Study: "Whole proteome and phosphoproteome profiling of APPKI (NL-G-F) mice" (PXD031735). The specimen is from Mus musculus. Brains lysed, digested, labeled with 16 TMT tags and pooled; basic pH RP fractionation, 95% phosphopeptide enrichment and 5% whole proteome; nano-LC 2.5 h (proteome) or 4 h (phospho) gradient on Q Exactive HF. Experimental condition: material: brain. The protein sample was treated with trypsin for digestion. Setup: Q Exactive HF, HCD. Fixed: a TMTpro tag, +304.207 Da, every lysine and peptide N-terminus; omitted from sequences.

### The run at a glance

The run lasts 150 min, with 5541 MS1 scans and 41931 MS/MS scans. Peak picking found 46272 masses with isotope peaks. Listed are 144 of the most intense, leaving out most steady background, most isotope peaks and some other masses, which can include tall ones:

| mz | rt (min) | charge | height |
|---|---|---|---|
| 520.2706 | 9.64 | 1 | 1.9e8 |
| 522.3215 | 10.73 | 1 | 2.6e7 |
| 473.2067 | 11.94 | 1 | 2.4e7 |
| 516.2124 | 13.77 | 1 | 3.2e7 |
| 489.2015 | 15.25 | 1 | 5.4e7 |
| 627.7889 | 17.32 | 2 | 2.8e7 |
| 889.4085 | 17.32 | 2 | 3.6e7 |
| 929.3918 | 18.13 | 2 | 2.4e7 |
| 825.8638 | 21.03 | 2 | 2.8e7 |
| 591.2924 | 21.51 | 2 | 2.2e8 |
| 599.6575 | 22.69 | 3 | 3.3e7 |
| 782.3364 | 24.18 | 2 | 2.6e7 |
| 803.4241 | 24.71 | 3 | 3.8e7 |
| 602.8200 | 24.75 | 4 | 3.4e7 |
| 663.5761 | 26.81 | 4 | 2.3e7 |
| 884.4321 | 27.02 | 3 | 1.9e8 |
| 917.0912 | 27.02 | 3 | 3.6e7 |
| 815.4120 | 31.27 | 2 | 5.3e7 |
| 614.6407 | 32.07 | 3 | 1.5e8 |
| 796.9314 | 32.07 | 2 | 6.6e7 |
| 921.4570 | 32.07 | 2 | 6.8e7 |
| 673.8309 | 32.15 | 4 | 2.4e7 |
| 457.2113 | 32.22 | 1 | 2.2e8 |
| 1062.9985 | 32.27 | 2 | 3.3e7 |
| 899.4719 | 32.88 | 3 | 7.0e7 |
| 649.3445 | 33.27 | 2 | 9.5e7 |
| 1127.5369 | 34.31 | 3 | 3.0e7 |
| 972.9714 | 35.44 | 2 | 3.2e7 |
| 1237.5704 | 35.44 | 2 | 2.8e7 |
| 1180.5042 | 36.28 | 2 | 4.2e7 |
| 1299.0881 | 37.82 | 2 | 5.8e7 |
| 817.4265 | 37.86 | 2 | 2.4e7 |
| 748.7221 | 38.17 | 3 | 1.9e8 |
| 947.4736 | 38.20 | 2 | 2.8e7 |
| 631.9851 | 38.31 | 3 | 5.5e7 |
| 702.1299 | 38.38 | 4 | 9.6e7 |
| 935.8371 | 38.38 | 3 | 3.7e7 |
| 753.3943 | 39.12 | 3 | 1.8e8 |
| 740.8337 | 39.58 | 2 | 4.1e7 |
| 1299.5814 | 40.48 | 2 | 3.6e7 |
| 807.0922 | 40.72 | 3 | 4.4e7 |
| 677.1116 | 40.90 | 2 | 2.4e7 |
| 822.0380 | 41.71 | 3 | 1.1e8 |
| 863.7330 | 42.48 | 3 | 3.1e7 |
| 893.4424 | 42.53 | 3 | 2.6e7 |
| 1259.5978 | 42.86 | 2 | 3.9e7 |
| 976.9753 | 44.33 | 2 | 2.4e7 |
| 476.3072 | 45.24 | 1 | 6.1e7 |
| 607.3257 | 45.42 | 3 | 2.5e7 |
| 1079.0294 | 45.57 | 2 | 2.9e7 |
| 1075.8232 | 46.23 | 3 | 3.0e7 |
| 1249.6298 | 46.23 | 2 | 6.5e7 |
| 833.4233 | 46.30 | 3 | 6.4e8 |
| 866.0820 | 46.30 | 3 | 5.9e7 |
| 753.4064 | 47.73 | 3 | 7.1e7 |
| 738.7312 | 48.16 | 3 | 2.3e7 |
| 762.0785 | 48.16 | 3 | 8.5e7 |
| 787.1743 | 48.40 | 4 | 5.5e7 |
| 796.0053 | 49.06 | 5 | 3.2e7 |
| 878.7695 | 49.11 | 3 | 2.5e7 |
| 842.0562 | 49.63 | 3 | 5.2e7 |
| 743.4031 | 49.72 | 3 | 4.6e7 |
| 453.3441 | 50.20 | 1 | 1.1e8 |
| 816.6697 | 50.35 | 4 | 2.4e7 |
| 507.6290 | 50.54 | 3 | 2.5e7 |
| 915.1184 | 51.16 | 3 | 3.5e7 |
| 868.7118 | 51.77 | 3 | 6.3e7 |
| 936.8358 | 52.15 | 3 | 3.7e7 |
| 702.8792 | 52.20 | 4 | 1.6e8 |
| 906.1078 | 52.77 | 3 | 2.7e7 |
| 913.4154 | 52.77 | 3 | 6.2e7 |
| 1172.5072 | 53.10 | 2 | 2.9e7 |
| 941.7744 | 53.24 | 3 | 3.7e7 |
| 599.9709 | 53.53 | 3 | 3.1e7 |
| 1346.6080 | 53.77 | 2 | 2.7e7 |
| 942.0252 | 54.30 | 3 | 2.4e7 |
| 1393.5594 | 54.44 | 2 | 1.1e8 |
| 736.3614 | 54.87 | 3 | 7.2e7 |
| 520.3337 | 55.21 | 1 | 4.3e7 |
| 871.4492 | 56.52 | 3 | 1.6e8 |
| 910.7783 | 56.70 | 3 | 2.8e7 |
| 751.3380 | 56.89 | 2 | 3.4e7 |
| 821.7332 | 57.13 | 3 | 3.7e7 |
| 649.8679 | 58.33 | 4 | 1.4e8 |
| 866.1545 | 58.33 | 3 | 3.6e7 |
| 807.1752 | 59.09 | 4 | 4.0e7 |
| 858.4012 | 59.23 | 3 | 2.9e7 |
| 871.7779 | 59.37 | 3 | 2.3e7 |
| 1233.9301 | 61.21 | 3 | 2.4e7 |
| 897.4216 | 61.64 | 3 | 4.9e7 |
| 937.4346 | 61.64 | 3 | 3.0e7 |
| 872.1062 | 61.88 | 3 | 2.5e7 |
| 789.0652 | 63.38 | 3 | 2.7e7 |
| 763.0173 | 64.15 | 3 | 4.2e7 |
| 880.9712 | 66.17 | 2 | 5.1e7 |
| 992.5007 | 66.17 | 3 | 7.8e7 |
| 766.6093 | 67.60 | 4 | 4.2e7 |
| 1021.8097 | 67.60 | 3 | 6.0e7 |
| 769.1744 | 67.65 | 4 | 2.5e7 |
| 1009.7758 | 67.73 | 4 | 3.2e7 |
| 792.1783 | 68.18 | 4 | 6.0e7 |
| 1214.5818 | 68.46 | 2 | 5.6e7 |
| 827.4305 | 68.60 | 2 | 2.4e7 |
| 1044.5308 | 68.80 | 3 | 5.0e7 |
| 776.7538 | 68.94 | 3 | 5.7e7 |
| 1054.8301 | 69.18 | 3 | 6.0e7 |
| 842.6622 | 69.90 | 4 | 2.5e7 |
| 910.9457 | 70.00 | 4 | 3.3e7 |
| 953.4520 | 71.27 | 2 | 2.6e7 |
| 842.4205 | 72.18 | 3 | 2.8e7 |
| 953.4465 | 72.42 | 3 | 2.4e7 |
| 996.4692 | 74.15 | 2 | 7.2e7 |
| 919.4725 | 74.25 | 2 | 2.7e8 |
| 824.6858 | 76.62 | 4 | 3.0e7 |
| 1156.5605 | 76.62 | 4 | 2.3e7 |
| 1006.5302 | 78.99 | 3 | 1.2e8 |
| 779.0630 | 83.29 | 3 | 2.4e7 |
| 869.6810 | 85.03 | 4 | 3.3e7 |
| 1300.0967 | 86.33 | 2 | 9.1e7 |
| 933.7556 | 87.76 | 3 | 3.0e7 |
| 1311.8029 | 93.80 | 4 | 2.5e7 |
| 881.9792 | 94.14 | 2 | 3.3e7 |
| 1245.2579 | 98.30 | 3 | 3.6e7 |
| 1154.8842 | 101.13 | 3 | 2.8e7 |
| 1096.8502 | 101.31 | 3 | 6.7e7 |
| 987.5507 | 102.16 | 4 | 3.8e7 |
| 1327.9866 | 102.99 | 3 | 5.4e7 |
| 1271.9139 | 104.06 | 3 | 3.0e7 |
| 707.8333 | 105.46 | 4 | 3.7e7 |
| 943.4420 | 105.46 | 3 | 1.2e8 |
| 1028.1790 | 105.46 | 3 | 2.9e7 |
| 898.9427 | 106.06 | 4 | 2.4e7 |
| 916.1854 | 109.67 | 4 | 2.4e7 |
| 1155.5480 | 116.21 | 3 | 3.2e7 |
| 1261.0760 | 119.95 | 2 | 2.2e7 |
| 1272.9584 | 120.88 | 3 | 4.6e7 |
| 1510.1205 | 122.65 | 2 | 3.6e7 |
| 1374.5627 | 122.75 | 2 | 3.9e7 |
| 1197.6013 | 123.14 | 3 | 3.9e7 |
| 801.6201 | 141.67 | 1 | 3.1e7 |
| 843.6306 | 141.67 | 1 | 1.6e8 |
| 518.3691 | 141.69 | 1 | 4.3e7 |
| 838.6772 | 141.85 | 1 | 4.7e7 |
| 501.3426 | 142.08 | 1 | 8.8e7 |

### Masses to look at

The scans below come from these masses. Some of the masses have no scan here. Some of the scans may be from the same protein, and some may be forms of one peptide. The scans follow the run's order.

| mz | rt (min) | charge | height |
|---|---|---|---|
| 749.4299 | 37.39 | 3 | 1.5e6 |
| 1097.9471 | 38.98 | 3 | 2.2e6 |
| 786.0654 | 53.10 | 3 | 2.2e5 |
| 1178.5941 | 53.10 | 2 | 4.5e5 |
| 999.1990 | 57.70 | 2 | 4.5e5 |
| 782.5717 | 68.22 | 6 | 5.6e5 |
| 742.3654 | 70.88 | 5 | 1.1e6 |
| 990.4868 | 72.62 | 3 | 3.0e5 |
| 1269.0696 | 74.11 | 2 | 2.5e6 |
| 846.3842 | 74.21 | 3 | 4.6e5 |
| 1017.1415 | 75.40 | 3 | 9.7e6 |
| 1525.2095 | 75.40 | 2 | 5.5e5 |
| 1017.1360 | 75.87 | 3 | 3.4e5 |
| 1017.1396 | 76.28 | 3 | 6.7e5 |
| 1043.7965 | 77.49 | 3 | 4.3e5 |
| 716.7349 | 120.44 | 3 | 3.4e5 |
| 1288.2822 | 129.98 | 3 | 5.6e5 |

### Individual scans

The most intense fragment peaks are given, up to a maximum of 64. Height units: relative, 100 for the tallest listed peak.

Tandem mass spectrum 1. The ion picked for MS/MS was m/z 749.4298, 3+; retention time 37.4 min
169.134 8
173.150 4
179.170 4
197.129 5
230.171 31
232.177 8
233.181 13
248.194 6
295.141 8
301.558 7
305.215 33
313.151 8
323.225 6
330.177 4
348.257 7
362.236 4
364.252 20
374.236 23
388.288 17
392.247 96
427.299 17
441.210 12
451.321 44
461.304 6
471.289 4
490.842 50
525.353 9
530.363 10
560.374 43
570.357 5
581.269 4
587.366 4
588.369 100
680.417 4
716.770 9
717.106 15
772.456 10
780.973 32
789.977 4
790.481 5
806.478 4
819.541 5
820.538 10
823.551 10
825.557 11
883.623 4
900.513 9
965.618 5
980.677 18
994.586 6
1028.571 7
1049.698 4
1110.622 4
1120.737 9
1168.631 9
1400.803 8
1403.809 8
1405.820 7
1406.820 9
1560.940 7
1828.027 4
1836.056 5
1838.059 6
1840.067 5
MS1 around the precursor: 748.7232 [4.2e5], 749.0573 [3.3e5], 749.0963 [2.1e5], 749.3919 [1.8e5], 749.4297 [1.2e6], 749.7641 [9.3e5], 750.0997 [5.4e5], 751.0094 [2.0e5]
ID: SPVPSQQAS[+79.9663]PKK, probability 0.99
Fragment assignments: 451.32 y1+ +K, 883.62 y2+ +K, 980.68 y3+ +P, 490.84 y3++, 392.25 b1+ +S, 588.37 b3+ +PV, 772.46 b5+ +PS, 900.51 b6+ +Q, 1028.57 b7+ +Q, 1049.70 y4-H3PO4+, 525.35 y4-H3PO4++, 1120.74 y5-H3PO4+, 1560.94 y9-H3PO4+, 780.97 y9-H3PO4++, 471.29 b2-H2O+, 570.36 b3-H2O+, 1168.63 b9-H3PO4+, 364.25 a1+, 461.30 a2+, 560.37 a3+, 716.77 precursor-H3PO4+++, 169.13 PV-CO internal, 197.13 PV internal, 295.14 PSQ-H2O internal, 313.15 PSQ internal, 441.21 PSQQ internal, 530.36 PK internal, 305.22 whole tag, 717.11 precursor-H3PO4+++ M+1

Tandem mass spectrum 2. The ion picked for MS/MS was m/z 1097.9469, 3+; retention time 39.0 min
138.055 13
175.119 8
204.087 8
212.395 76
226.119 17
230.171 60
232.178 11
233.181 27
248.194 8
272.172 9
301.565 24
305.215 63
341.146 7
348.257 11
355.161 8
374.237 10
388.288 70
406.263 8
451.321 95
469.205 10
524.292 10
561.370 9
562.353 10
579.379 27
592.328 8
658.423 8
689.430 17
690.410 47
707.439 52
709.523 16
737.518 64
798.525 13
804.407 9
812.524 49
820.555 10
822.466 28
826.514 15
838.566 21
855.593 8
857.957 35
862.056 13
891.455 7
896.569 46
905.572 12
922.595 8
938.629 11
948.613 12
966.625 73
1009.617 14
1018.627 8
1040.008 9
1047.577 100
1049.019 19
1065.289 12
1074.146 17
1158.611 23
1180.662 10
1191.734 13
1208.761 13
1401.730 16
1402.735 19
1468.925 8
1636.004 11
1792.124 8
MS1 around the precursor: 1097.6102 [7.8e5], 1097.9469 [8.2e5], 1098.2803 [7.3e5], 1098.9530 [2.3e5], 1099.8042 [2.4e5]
ID: KTQPQKVS[+79.9663]PEQPQDQQK with an M+1 precursor, probability 0.95
Fragment assignments: 451.32 y1+ +K, 579.38 y2+ +Q, 707.44 y3+ +Q, 822.47 y4+ +D, 1047.58 y6+ +PQ, 524.29 y6++, 1401.73 y9+ +PEQ, 737.52 b1+ +K, 838.57 b2+ +T, 966.63 b3+ +Q, 1191.73 b5+ +PQ, 812.52 b6++ +K, 862.06 b7++ +V, 561.37 y2-H2O+, 562.35 y2-NH3+, 689.43 y3-H2O+, 690.41 y3-NH3+, 1158.61 y7-NH3+, 820.56 b2-H2O+, 948.61 b3-H2O+, 1792.12 b8-H3PO4+, 896.57 b8-H3PO4++, 1009.62 b10-H3PO4++, 709.52 a1+, 938.63 a3+, 226.12 QP internal, 341.15 PQD internal, 355.16 PEQ internal, 469.21 QPQD internal, 658.42 PQK internal, 305.22 whole tag, 1402.74 y9+ M+1

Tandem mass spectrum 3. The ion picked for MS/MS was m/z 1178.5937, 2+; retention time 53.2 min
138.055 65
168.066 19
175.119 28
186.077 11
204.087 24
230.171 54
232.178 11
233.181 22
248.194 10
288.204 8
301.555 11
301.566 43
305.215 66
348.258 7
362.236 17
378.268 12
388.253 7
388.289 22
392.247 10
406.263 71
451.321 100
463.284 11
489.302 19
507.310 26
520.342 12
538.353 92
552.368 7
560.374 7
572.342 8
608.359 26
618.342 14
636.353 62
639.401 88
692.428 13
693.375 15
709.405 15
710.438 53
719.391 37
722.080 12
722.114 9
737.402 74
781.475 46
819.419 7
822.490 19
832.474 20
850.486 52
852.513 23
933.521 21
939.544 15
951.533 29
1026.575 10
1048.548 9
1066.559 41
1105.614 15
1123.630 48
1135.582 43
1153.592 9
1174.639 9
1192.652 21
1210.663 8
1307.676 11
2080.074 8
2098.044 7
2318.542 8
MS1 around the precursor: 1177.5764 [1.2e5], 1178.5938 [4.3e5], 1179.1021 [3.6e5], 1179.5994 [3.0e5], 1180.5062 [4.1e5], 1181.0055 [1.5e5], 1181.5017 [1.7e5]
ID: TTETLTDS[+79.9663]PSSAAATSK, probability 0.98
Fragment assignments: 451.32 y1+ +K, 538.35 y2+ +S, 639.40 y3+ +T, 710.44 y4+ +A, 781.48 y5+ +A, 852.51 y6+ +A, 939.54 y7+ +S, 1026.58 y8+ +S, 1123.63 y9+ +P, 406.26 b1+ +T, 507.31 b2+ +T, 636.35 b3+ +E, 737.40 b4+ +T, 850.49 b5+ +L, 951.53 b6+ +T, 1066.56 b7+ +D, 520.34 y2-H2O+, 692.43 y4-H2O+, 1105.61 y9-H2O+, 1192.65 y10-H3PO4+, 1307.68 y11-H3PO4+, 489.30 b2-H2O+, 618.34 b3-H2O+, 719.39 b4-H2O+, 832.47 b5-H2O+, 933.52 b6-H2O+, 1048.55 b7-H2O+, 1135.58 b8-H3PO4+, 378.27 a1+, 608.36 a3+, 709.41 a4+, 822.49 a5+, 305.22 whole tag

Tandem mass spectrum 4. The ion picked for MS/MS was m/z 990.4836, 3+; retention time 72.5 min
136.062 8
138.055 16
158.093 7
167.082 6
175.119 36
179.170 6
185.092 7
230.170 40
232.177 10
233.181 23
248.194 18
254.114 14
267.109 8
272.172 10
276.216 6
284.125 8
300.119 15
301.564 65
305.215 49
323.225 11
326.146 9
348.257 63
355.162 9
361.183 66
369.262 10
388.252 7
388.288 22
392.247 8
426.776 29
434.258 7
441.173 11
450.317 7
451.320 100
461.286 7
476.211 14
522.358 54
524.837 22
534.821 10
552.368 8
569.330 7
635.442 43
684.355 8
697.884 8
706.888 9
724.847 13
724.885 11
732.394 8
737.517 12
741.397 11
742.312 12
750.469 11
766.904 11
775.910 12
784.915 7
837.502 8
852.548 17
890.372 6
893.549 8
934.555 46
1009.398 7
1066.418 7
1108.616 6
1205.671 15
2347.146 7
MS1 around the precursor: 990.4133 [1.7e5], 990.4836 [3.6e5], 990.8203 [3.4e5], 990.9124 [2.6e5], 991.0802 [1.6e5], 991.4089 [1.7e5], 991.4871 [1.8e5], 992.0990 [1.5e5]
ID: KDS[+79.9663]FSQESS[+79.9663]PSSPSDLAK, probability 0.75 / KDS[+79.9663]FSQES[+79.9663]SPSSPSDLAK, probability 0.20
Fragment assignments, taking the likeliest candidate: 451.32 y1+ +K, 522.36 y2+ +A, 635.44 y3+ +L, 750.47 y4+ +D, 837.50 y5+ +S, 934.56 y6+ +P, 1108.62 y8+ +SS, 1205.67 y9+ +P, 737.52 b1+ +K, 369.26 b1++, 852.55 b2+ +D, 426.78 b2++, 461.29 b3-H3PO4++, 534.82 b4-H3PO4++, 706.89 b7-H3PO4++, 300.12 PSD internal, 305.22 whole tag

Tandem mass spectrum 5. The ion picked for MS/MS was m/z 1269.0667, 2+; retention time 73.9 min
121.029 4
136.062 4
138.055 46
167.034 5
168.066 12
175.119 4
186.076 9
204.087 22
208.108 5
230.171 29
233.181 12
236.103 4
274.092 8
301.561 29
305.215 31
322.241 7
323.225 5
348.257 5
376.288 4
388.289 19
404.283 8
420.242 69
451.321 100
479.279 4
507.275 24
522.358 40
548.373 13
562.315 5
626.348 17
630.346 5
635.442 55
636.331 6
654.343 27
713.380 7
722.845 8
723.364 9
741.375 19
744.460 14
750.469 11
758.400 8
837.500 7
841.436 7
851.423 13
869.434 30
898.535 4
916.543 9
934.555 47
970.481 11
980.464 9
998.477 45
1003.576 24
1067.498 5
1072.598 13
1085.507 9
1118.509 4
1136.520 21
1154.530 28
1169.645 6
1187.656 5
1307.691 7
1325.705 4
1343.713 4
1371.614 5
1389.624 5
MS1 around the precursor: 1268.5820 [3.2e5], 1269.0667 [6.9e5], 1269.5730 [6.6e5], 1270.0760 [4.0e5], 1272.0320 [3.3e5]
ID: DSFSQESS[+79.9663]PSS[+79.9663]PSDLAK, probability 0.85
Fragment assignments: 451.32 y1+ +K, 522.36 y2+ +A, 635.44 y3+ +L, 750.47 y4+ +D, 837.50 y5+ +S, 934.56 y6+ +P, 420.24 b1+ +D, 507.28 b2+ +S, 654.34 b3+ +F, 741.38 b4+ +S, 869.43 b5+ +Q, 998.48 b6+ +E, 1085.51 b7+ +S, 916.54 y6-H2O+, 1003.58 y7-H3PO4+, 1187.66 y9-H3PO4+, 636.33 b3-H2O+, 723.36 b4-H2O+, 851.42 b5-H2O+, 980.46 b6-H2O+, 1067.50 b7-H2O+, 1154.53 b8-H3PO4+, 479.28 a2+, 626.35 a3+, 713.38 a4+, 841.44 a5+, 970.48 a6+, 305.22 whole tag

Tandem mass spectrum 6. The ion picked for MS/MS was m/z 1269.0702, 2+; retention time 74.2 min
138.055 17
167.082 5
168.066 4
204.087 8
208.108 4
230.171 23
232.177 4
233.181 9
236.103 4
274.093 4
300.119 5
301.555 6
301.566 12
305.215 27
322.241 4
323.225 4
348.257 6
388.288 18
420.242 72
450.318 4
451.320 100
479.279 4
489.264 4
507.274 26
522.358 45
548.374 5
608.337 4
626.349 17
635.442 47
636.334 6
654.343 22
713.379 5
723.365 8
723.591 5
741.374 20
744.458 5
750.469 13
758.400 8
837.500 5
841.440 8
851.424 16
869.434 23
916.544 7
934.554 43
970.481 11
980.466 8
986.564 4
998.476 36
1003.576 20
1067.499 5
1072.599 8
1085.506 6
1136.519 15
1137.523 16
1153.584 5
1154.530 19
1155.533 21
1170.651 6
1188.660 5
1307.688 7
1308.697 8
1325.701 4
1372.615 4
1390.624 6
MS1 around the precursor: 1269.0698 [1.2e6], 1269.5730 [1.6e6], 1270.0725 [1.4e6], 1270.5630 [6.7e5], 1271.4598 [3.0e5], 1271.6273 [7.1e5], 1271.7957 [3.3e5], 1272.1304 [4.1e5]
The same precursor as scan 5 and at about the same time. Recurring here: scan 5's b6+, b7+, y1+, y2+, y3+, y4+, y5+ and y6+.
ID: DSFSQESS[+79.9663]PSS[+79.9663]PSDLAK, probability 0.85 / DSFSQESSPS[+79.9663]S[+79.9663]PSDLAK, probability 0.10
Fragment assignments, taking the likeliest candidate: 451.32 y1+ +K, 522.36 y2+ +A, 635.44 y3+ +L, 750.47 y4+ +D, 837.50 y5+ +S, 934.55 y6+ +P, 420.24 b1+ +D, 507.27 b2+ +S, 654.34 b3+ +F, 741.37 b4+ +S, 869.43 b5+ +Q, 998.48 b6+ +E, 1085.51 b7+ +S, 916.54 y6-H2O+, 1003.58 y7-H3PO4+, 489.26 b2-H2O+, 636.33 b3-H2O+, 723.37 b4-H2O+, 851.42 b5-H2O+, 980.47 b6-H2O+, 1067.50 b7-H2O+, 1154.53 b8-H3PO4+, 479.28 a2+, 626.35 a3+, 713.38 a4+, 841.44 a5+, 970.48 a6+, 300.12 PSD internal, 305.22 whole tag, 1155.53 b8-H3PO4+ M+1

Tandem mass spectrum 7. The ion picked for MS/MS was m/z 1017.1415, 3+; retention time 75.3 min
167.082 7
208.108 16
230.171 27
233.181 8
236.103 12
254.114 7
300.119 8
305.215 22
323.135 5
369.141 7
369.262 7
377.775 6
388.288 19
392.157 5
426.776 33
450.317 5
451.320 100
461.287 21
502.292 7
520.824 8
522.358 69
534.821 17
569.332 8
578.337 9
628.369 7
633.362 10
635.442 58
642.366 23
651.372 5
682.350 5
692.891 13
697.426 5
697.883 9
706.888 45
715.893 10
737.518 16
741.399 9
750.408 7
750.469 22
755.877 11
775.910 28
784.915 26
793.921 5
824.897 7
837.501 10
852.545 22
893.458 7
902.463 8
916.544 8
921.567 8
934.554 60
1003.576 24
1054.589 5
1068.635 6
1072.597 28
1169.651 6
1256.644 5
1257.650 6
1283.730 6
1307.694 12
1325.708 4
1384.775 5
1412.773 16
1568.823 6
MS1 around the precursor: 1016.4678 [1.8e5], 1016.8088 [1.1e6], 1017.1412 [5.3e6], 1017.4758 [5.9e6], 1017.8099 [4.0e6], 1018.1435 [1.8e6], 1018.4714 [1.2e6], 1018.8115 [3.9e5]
Against scan 6, the neutral mass is about 512.28 Da heavier. Recurring here: scan 6's y1+, y2+, y3+, y4+, y5+ and y6+.
ID: KDS[+79.9663]FSQESSPS[+79.9663]S[+79.9663]PSDLAK, probability 0.90 / KDS[+79.9663]FSQESS[+79.9663]PSS[+79.9663]PSDLAK, probability 0.10
Fragment assignments, taking the likeliest candidate: 451.32 y1+ +K, 522.36 y2+ +A, 635.44 y3+ +L, 750.47 y4+ +D, 837.50 y5+ +S, 934.55 y6+ +P, 737.52 b1+ +K, 369.26 b1++, 852.55 b2+ +D, 426.78 b2++, 755.88 b7++, 916.54 y6-H2O+, 1003.58 y7-H3PO4+, 502.29 y7-H3PO4++, 921.57 b3-H3PO4+, 461.29 b3-H3PO4++, 1068.64 b4-H3PO4+, 534.82 b4-H3PO4++, 578.34 b5-H3PO4++, 1283.73 b6-H3PO4+, 642.37 b6-H3PO4++, 682.35 b6-H2O++, 1412.77 b7-H3PO4+, 706.89 b7-H3PO4++, 750.41 b8-H3PO4++, 793.92 b9-H3PO4++, 300.12 PSD internal, 305.22 whole tag

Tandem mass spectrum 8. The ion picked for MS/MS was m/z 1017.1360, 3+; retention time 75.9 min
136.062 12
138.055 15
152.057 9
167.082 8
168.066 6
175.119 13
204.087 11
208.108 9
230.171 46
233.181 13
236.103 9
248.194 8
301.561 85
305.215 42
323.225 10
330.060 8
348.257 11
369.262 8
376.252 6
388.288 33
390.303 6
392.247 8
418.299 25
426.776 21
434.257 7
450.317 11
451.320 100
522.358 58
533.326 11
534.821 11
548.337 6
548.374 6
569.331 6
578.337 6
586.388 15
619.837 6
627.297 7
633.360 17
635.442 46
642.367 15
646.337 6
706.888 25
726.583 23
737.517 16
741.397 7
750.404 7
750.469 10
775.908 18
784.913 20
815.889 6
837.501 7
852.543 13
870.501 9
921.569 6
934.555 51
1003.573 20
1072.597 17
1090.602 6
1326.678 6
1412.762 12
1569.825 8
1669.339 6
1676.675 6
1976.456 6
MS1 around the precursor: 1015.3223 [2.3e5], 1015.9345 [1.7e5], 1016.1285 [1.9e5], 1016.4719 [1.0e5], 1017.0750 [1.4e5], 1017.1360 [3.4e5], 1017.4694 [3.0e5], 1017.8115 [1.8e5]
Same precursor as scan 7. A modification may sit on another residue here, which would move the fragments between the two sites. Recurring here: scan 7's b2+, b2++, y1+, y2+, y3+, y4+, y5+ and y6+.
ID: KDS[+79.9663]FSQESS[+79.9663]PSS[+79.9663]PSDLAK, probability 0.85
Fragment assignments: 451.32 y1+ +K, 522.36 y2+ +A, 635.44 y3+ +L, 750.47 y4+ +D, 837.50 y5+ +S, 934.56 y6+ +P, 737.52 b1+ +K, 369.26 b1++, 852.54 b2+ +D, 426.78 b2++, 1003.57 y7-H3PO4+, 1090.60 y8-H3PO4+, 921.57 b3-H3PO4+, 534.82 b4-H3PO4++, 578.34 b5-H3PO4++, 642.37 b6-H3PO4++, 1412.76 b7-H3PO4+, 706.89 b7-H3PO4++, 750.40 b8-H3PO4++, 305.22 whole tag

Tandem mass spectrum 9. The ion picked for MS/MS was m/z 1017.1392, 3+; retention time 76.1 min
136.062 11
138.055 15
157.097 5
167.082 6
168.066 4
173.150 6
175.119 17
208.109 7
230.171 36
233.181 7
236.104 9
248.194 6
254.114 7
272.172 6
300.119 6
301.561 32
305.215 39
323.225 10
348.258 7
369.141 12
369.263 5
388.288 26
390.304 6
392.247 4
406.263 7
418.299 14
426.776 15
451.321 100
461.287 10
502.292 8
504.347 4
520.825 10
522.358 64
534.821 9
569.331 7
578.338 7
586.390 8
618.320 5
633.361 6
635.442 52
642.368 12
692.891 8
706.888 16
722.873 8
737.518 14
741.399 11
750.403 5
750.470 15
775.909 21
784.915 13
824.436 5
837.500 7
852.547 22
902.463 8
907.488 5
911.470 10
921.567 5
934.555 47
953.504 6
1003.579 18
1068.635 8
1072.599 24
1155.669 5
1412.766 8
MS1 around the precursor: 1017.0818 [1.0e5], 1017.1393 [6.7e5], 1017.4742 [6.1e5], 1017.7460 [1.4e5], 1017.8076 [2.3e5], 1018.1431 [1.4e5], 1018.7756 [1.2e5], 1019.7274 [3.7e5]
The same precursor as scan 7. A modification may sit on another residue here, which would move the fragments between the two sites. Recurring here: scan 7's b2+, b2++, y1+, y2+, y3+, y4+, y5+ and y6+.
ID: KDS[+79.9663]FSQESS[+79.9663]PSS[+79.9663]PSDLAK, probability 0.50 / KDS[+79.9663]FSQESSPS[+79.9663]S[+79.9663]PSDLAK, probability 0.45
Fragment assignments, taking the likeliest candidate: 451.32 y1+ +K, 522.36 y2+ +A, 635.44 y3+ +L, 750.47 y4+ +D, 837.50 y5+ +S, 934.56 y6+ +P, 737.52 b1+ +K, 369.26 b1++, 852.55 b2+ +D, 426.78 b2++, 504.35 y2-H2O+, 1003.58 y7-H3PO4+, 502.29 y7-H3PO4++, 921.57 b3-H3PO4+, 461.29 b3-H3PO4++, 1068.64 b4-H3PO4+, 534.82 b4-H3PO4++, 1155.67 b5-H3PO4+, 578.34 b5-H3PO4++, 618.32 b5-H2O++, 642.37 b6-H3PO4++, 1412.77 b7-H3PO4+, 706.89 b7-H3PO4++, 750.40 b8-H3PO4++, 300.12 PSD internal, 305.22 whole tag

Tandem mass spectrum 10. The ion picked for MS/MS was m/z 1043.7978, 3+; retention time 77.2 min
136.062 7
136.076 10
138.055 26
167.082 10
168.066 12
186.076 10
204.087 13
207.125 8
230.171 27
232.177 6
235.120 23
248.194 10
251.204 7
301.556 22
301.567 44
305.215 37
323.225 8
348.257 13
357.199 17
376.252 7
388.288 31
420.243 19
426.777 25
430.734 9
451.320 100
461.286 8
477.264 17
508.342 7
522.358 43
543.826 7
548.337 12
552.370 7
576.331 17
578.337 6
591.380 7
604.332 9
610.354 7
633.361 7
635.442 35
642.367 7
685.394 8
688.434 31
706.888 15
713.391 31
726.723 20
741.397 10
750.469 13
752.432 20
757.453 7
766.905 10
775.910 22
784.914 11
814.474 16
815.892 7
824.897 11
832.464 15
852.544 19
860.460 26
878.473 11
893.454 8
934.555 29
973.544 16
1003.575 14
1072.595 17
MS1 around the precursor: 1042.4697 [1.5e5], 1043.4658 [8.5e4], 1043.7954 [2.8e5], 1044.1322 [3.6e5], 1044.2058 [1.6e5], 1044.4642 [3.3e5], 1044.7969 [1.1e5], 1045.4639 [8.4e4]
ID: KDSFS[+79.9663]QESS[+79.9663]PS[+79.9663]S[+79.9663]PSDLAK, probability 0.35 / KDSFS[+79.9663]QES[+79.9663]S[+79.9663]PSS[+79.9663]PSDLAK, probability 0.20 / KDS[+79.9663]FSQESS[+79.9663]PS[+79.9663]S[+79.9663]PSDLAK, probability 0.15 / KDS[+79.9663]FSQES[+79.9663]S[+79.9663]PSS[+79.9663]PSDLAK, probability 0.10
Fragment assignments, taking the likeliest candidate: 451.32 y1+ +K, 522.36 y2+ +A, 635.44 y3+ +L, 750.47 y4+ +D, 934.56 y6+ +PS, 852.54 b2+ +KD, 426.78 b2++, 543.83 b4++ +SF, 1003.58 y7-H3PO4+, 461.29 b3-H2O++, 578.34 b5-H3PO4++, 642.37 b6-H3PO4++, 706.89 b7-H3PO4++, 305.22 whole tag

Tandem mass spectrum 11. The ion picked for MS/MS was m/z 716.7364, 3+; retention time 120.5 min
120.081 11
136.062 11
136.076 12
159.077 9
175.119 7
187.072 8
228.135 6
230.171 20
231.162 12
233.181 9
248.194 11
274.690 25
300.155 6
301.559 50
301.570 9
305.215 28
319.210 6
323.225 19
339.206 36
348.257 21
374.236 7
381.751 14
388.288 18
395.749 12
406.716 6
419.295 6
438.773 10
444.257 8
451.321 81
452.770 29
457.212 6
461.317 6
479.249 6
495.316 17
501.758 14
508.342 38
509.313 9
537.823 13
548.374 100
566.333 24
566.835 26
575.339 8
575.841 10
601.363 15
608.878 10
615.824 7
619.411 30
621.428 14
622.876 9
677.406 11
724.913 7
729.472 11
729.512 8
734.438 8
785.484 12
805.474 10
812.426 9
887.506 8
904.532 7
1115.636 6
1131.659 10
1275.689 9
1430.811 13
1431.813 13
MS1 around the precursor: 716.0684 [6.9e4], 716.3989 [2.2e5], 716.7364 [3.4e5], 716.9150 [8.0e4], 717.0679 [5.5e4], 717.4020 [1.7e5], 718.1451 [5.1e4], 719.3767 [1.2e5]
ID: RFS[+79.9663]LNLGGIADAPK with an M+1 precursor, probability 0.99
Fragment assignments: 451.32 y1+ +K, 548.37 y2+ +P, 274.69 y2++, 619.41 y3+ +A, 734.44 y4+ +D, 805.47 y5+ +A, 461.32 b1+ +R, 231.16 b1++, 501.76 b5++, 677.41 b3-H3PO4+, 339.21 b3-H3PO4++, 395.75 b4-H3PO4++, 904.53 b5-H3PO4+, 452.77 b5-H3PO4++, 509.31 b6-H3PO4++, 537.82 b7-H3PO4++, 1131.66 b8-H3PO4+, 566.33 b8-H3PO4++, 622.88 b9-H3PO4++, 1430.81 b11-H3PO4+, 159.08 AD-CO internal, 187.07 AD internal, 228.14 LN internal, 300.16 IAD internal, 120.08 immonium F, 305.22 whole tag, 566.84 b8-H3PO4++ M+1, 1431.81 b11-H3PO4+ M+1

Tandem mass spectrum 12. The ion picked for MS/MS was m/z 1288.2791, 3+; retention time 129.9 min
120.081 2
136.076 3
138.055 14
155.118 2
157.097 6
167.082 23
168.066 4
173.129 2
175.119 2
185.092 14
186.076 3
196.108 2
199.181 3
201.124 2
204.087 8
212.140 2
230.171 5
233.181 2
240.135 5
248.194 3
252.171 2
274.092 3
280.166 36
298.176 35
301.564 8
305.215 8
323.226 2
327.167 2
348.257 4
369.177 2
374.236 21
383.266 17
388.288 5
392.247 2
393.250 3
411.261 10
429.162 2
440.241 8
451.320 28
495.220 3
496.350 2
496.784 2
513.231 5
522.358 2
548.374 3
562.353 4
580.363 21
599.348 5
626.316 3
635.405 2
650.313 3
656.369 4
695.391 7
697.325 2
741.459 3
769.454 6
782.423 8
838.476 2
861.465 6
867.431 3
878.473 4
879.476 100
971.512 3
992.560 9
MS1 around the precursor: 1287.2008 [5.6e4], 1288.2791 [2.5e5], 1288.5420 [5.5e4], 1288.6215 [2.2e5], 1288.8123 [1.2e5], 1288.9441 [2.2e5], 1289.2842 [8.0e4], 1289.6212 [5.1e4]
ID: S[+79.9663]PQGLSDTGYSSDGISGSLGEIPS[+79.9663]LIPSDEK with an M+1 precursor, probability 0.25 / S[+79.9663]PQGLSDTGYSSDGISGS[+79.9663]LGEIPSLIPSDEK with an M+1 precursor, probability 0.15 / S[+79.9663]PQGLSDTGYSSDGIS[+79.9663]GSLGEIPSLIPSDEK with an M+1 precursor, probability 0.15 / S[+79.9663]PQGLSDTGYSS[+79.9663]DGISGSLGEIPSLIPSDEK with an M+1 precursor, probability 0.10
Fragment assignments, taking the likeliest candidate: 451.32 y1+ +K, 580.36 y2+ +E, 695.39 y3+ +D, 782.42 y4+ +S, 879.48 y5+ +P, 440.24 y5++, 992.56 y6+ +I, 496.78 y6++, 697.33 b3+ +S[+79.9663]PQ, 867.43 b5+ +GL, 562.35 y2-H2O+, 861.47 y5-H2O+, 599.35 b3-H3PO4+, 656.37 b4-H3PO4+, 769.45 b5-H3PO4+, 971.51 b7-H3PO4+, 157.10 PS-CO internal, 167.08 PS-H2O internal, 173.13 LS-CO internal, 185.09 PS internal, 201.12 LS internal, 280.17 IPS-H2O internal, 298.18 IPS internal, 411.26 LIPS internal, 429.16 PSDE internal, 136.08 immonium Y, 305.22 whole tag

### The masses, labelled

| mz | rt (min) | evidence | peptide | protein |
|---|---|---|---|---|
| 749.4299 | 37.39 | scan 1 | SPVPSQQAS[+79.9663]PKK | Pclo |
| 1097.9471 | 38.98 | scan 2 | KTQPQKVS[+79.9663]PEQPQDQQK with an M+1 precursor | Pclo |
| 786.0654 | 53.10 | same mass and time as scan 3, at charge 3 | TTETLTDS[+79.9663]PSSAAATSK | Pclo |
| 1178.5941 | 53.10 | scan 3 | TTETLTDS[+79.9663]PSSAAATSK | Pclo |
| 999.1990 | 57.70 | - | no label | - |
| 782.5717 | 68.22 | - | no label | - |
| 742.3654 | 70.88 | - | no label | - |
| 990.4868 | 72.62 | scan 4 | KDS[+79.9663]FSQESS[+79.9663]PSSPSDLAK (site uncertain) | Pclo |
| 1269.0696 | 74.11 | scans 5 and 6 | DSFSQESS[+79.9663]PSS[+79.9663]PSDLAK (site uncertain) | Pclo |
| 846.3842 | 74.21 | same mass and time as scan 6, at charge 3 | DSFSQESS[+79.9663]PSS[+79.9663]PSDLAK (site uncertain) | Pclo |
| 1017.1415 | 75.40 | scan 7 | KDS[+79.9663]FSQESSPS[+79.9663]S[+79.9663]PSDLAK (site uncertain) | Pclo |
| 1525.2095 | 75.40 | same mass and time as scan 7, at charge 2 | KDS[+79.9663]FSQESSPS[+79.9663]S[+79.9663]PSDLAK (site uncertain) | Pclo |
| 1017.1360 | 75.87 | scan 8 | KDS[+79.9663]FSQESS[+79.9663]PSS[+79.9663]PSDLAK | Pclo |
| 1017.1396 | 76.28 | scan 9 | KDS[+79.9663]FSQESS[+79.9663]PSS[+79.9663]PSDLAK (site uncertain) | Pclo |
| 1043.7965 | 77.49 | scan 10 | KDSFS[+79.9663]QESS[+79.9663]PS[+79.9663]S[+79.9663]PSDLAK (site uncertain) | Pclo |
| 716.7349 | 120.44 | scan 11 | RFS[+79.9663]LNLGGIADAPK with an M+1 precursor | Pclo |
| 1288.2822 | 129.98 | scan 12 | S[+79.9663]PQGLSDTGYSSDGISGSLGEIPS[+79.9663]LIPSDEK with an M+1 precursor (only a guess) | Pclo, if the peptide is right |

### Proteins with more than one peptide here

- Scans 1, 2, 3, 4, 5, 6, 7, 8, 9, 10 and 11: 6 peptides of Protein piccolo (Pclo, Q9QYX7). These scans cover residues 617-628, 702-718, 842-855, 1330-1347 and 1371-1387 of its 5068 residues. Scan 12 may belong here too.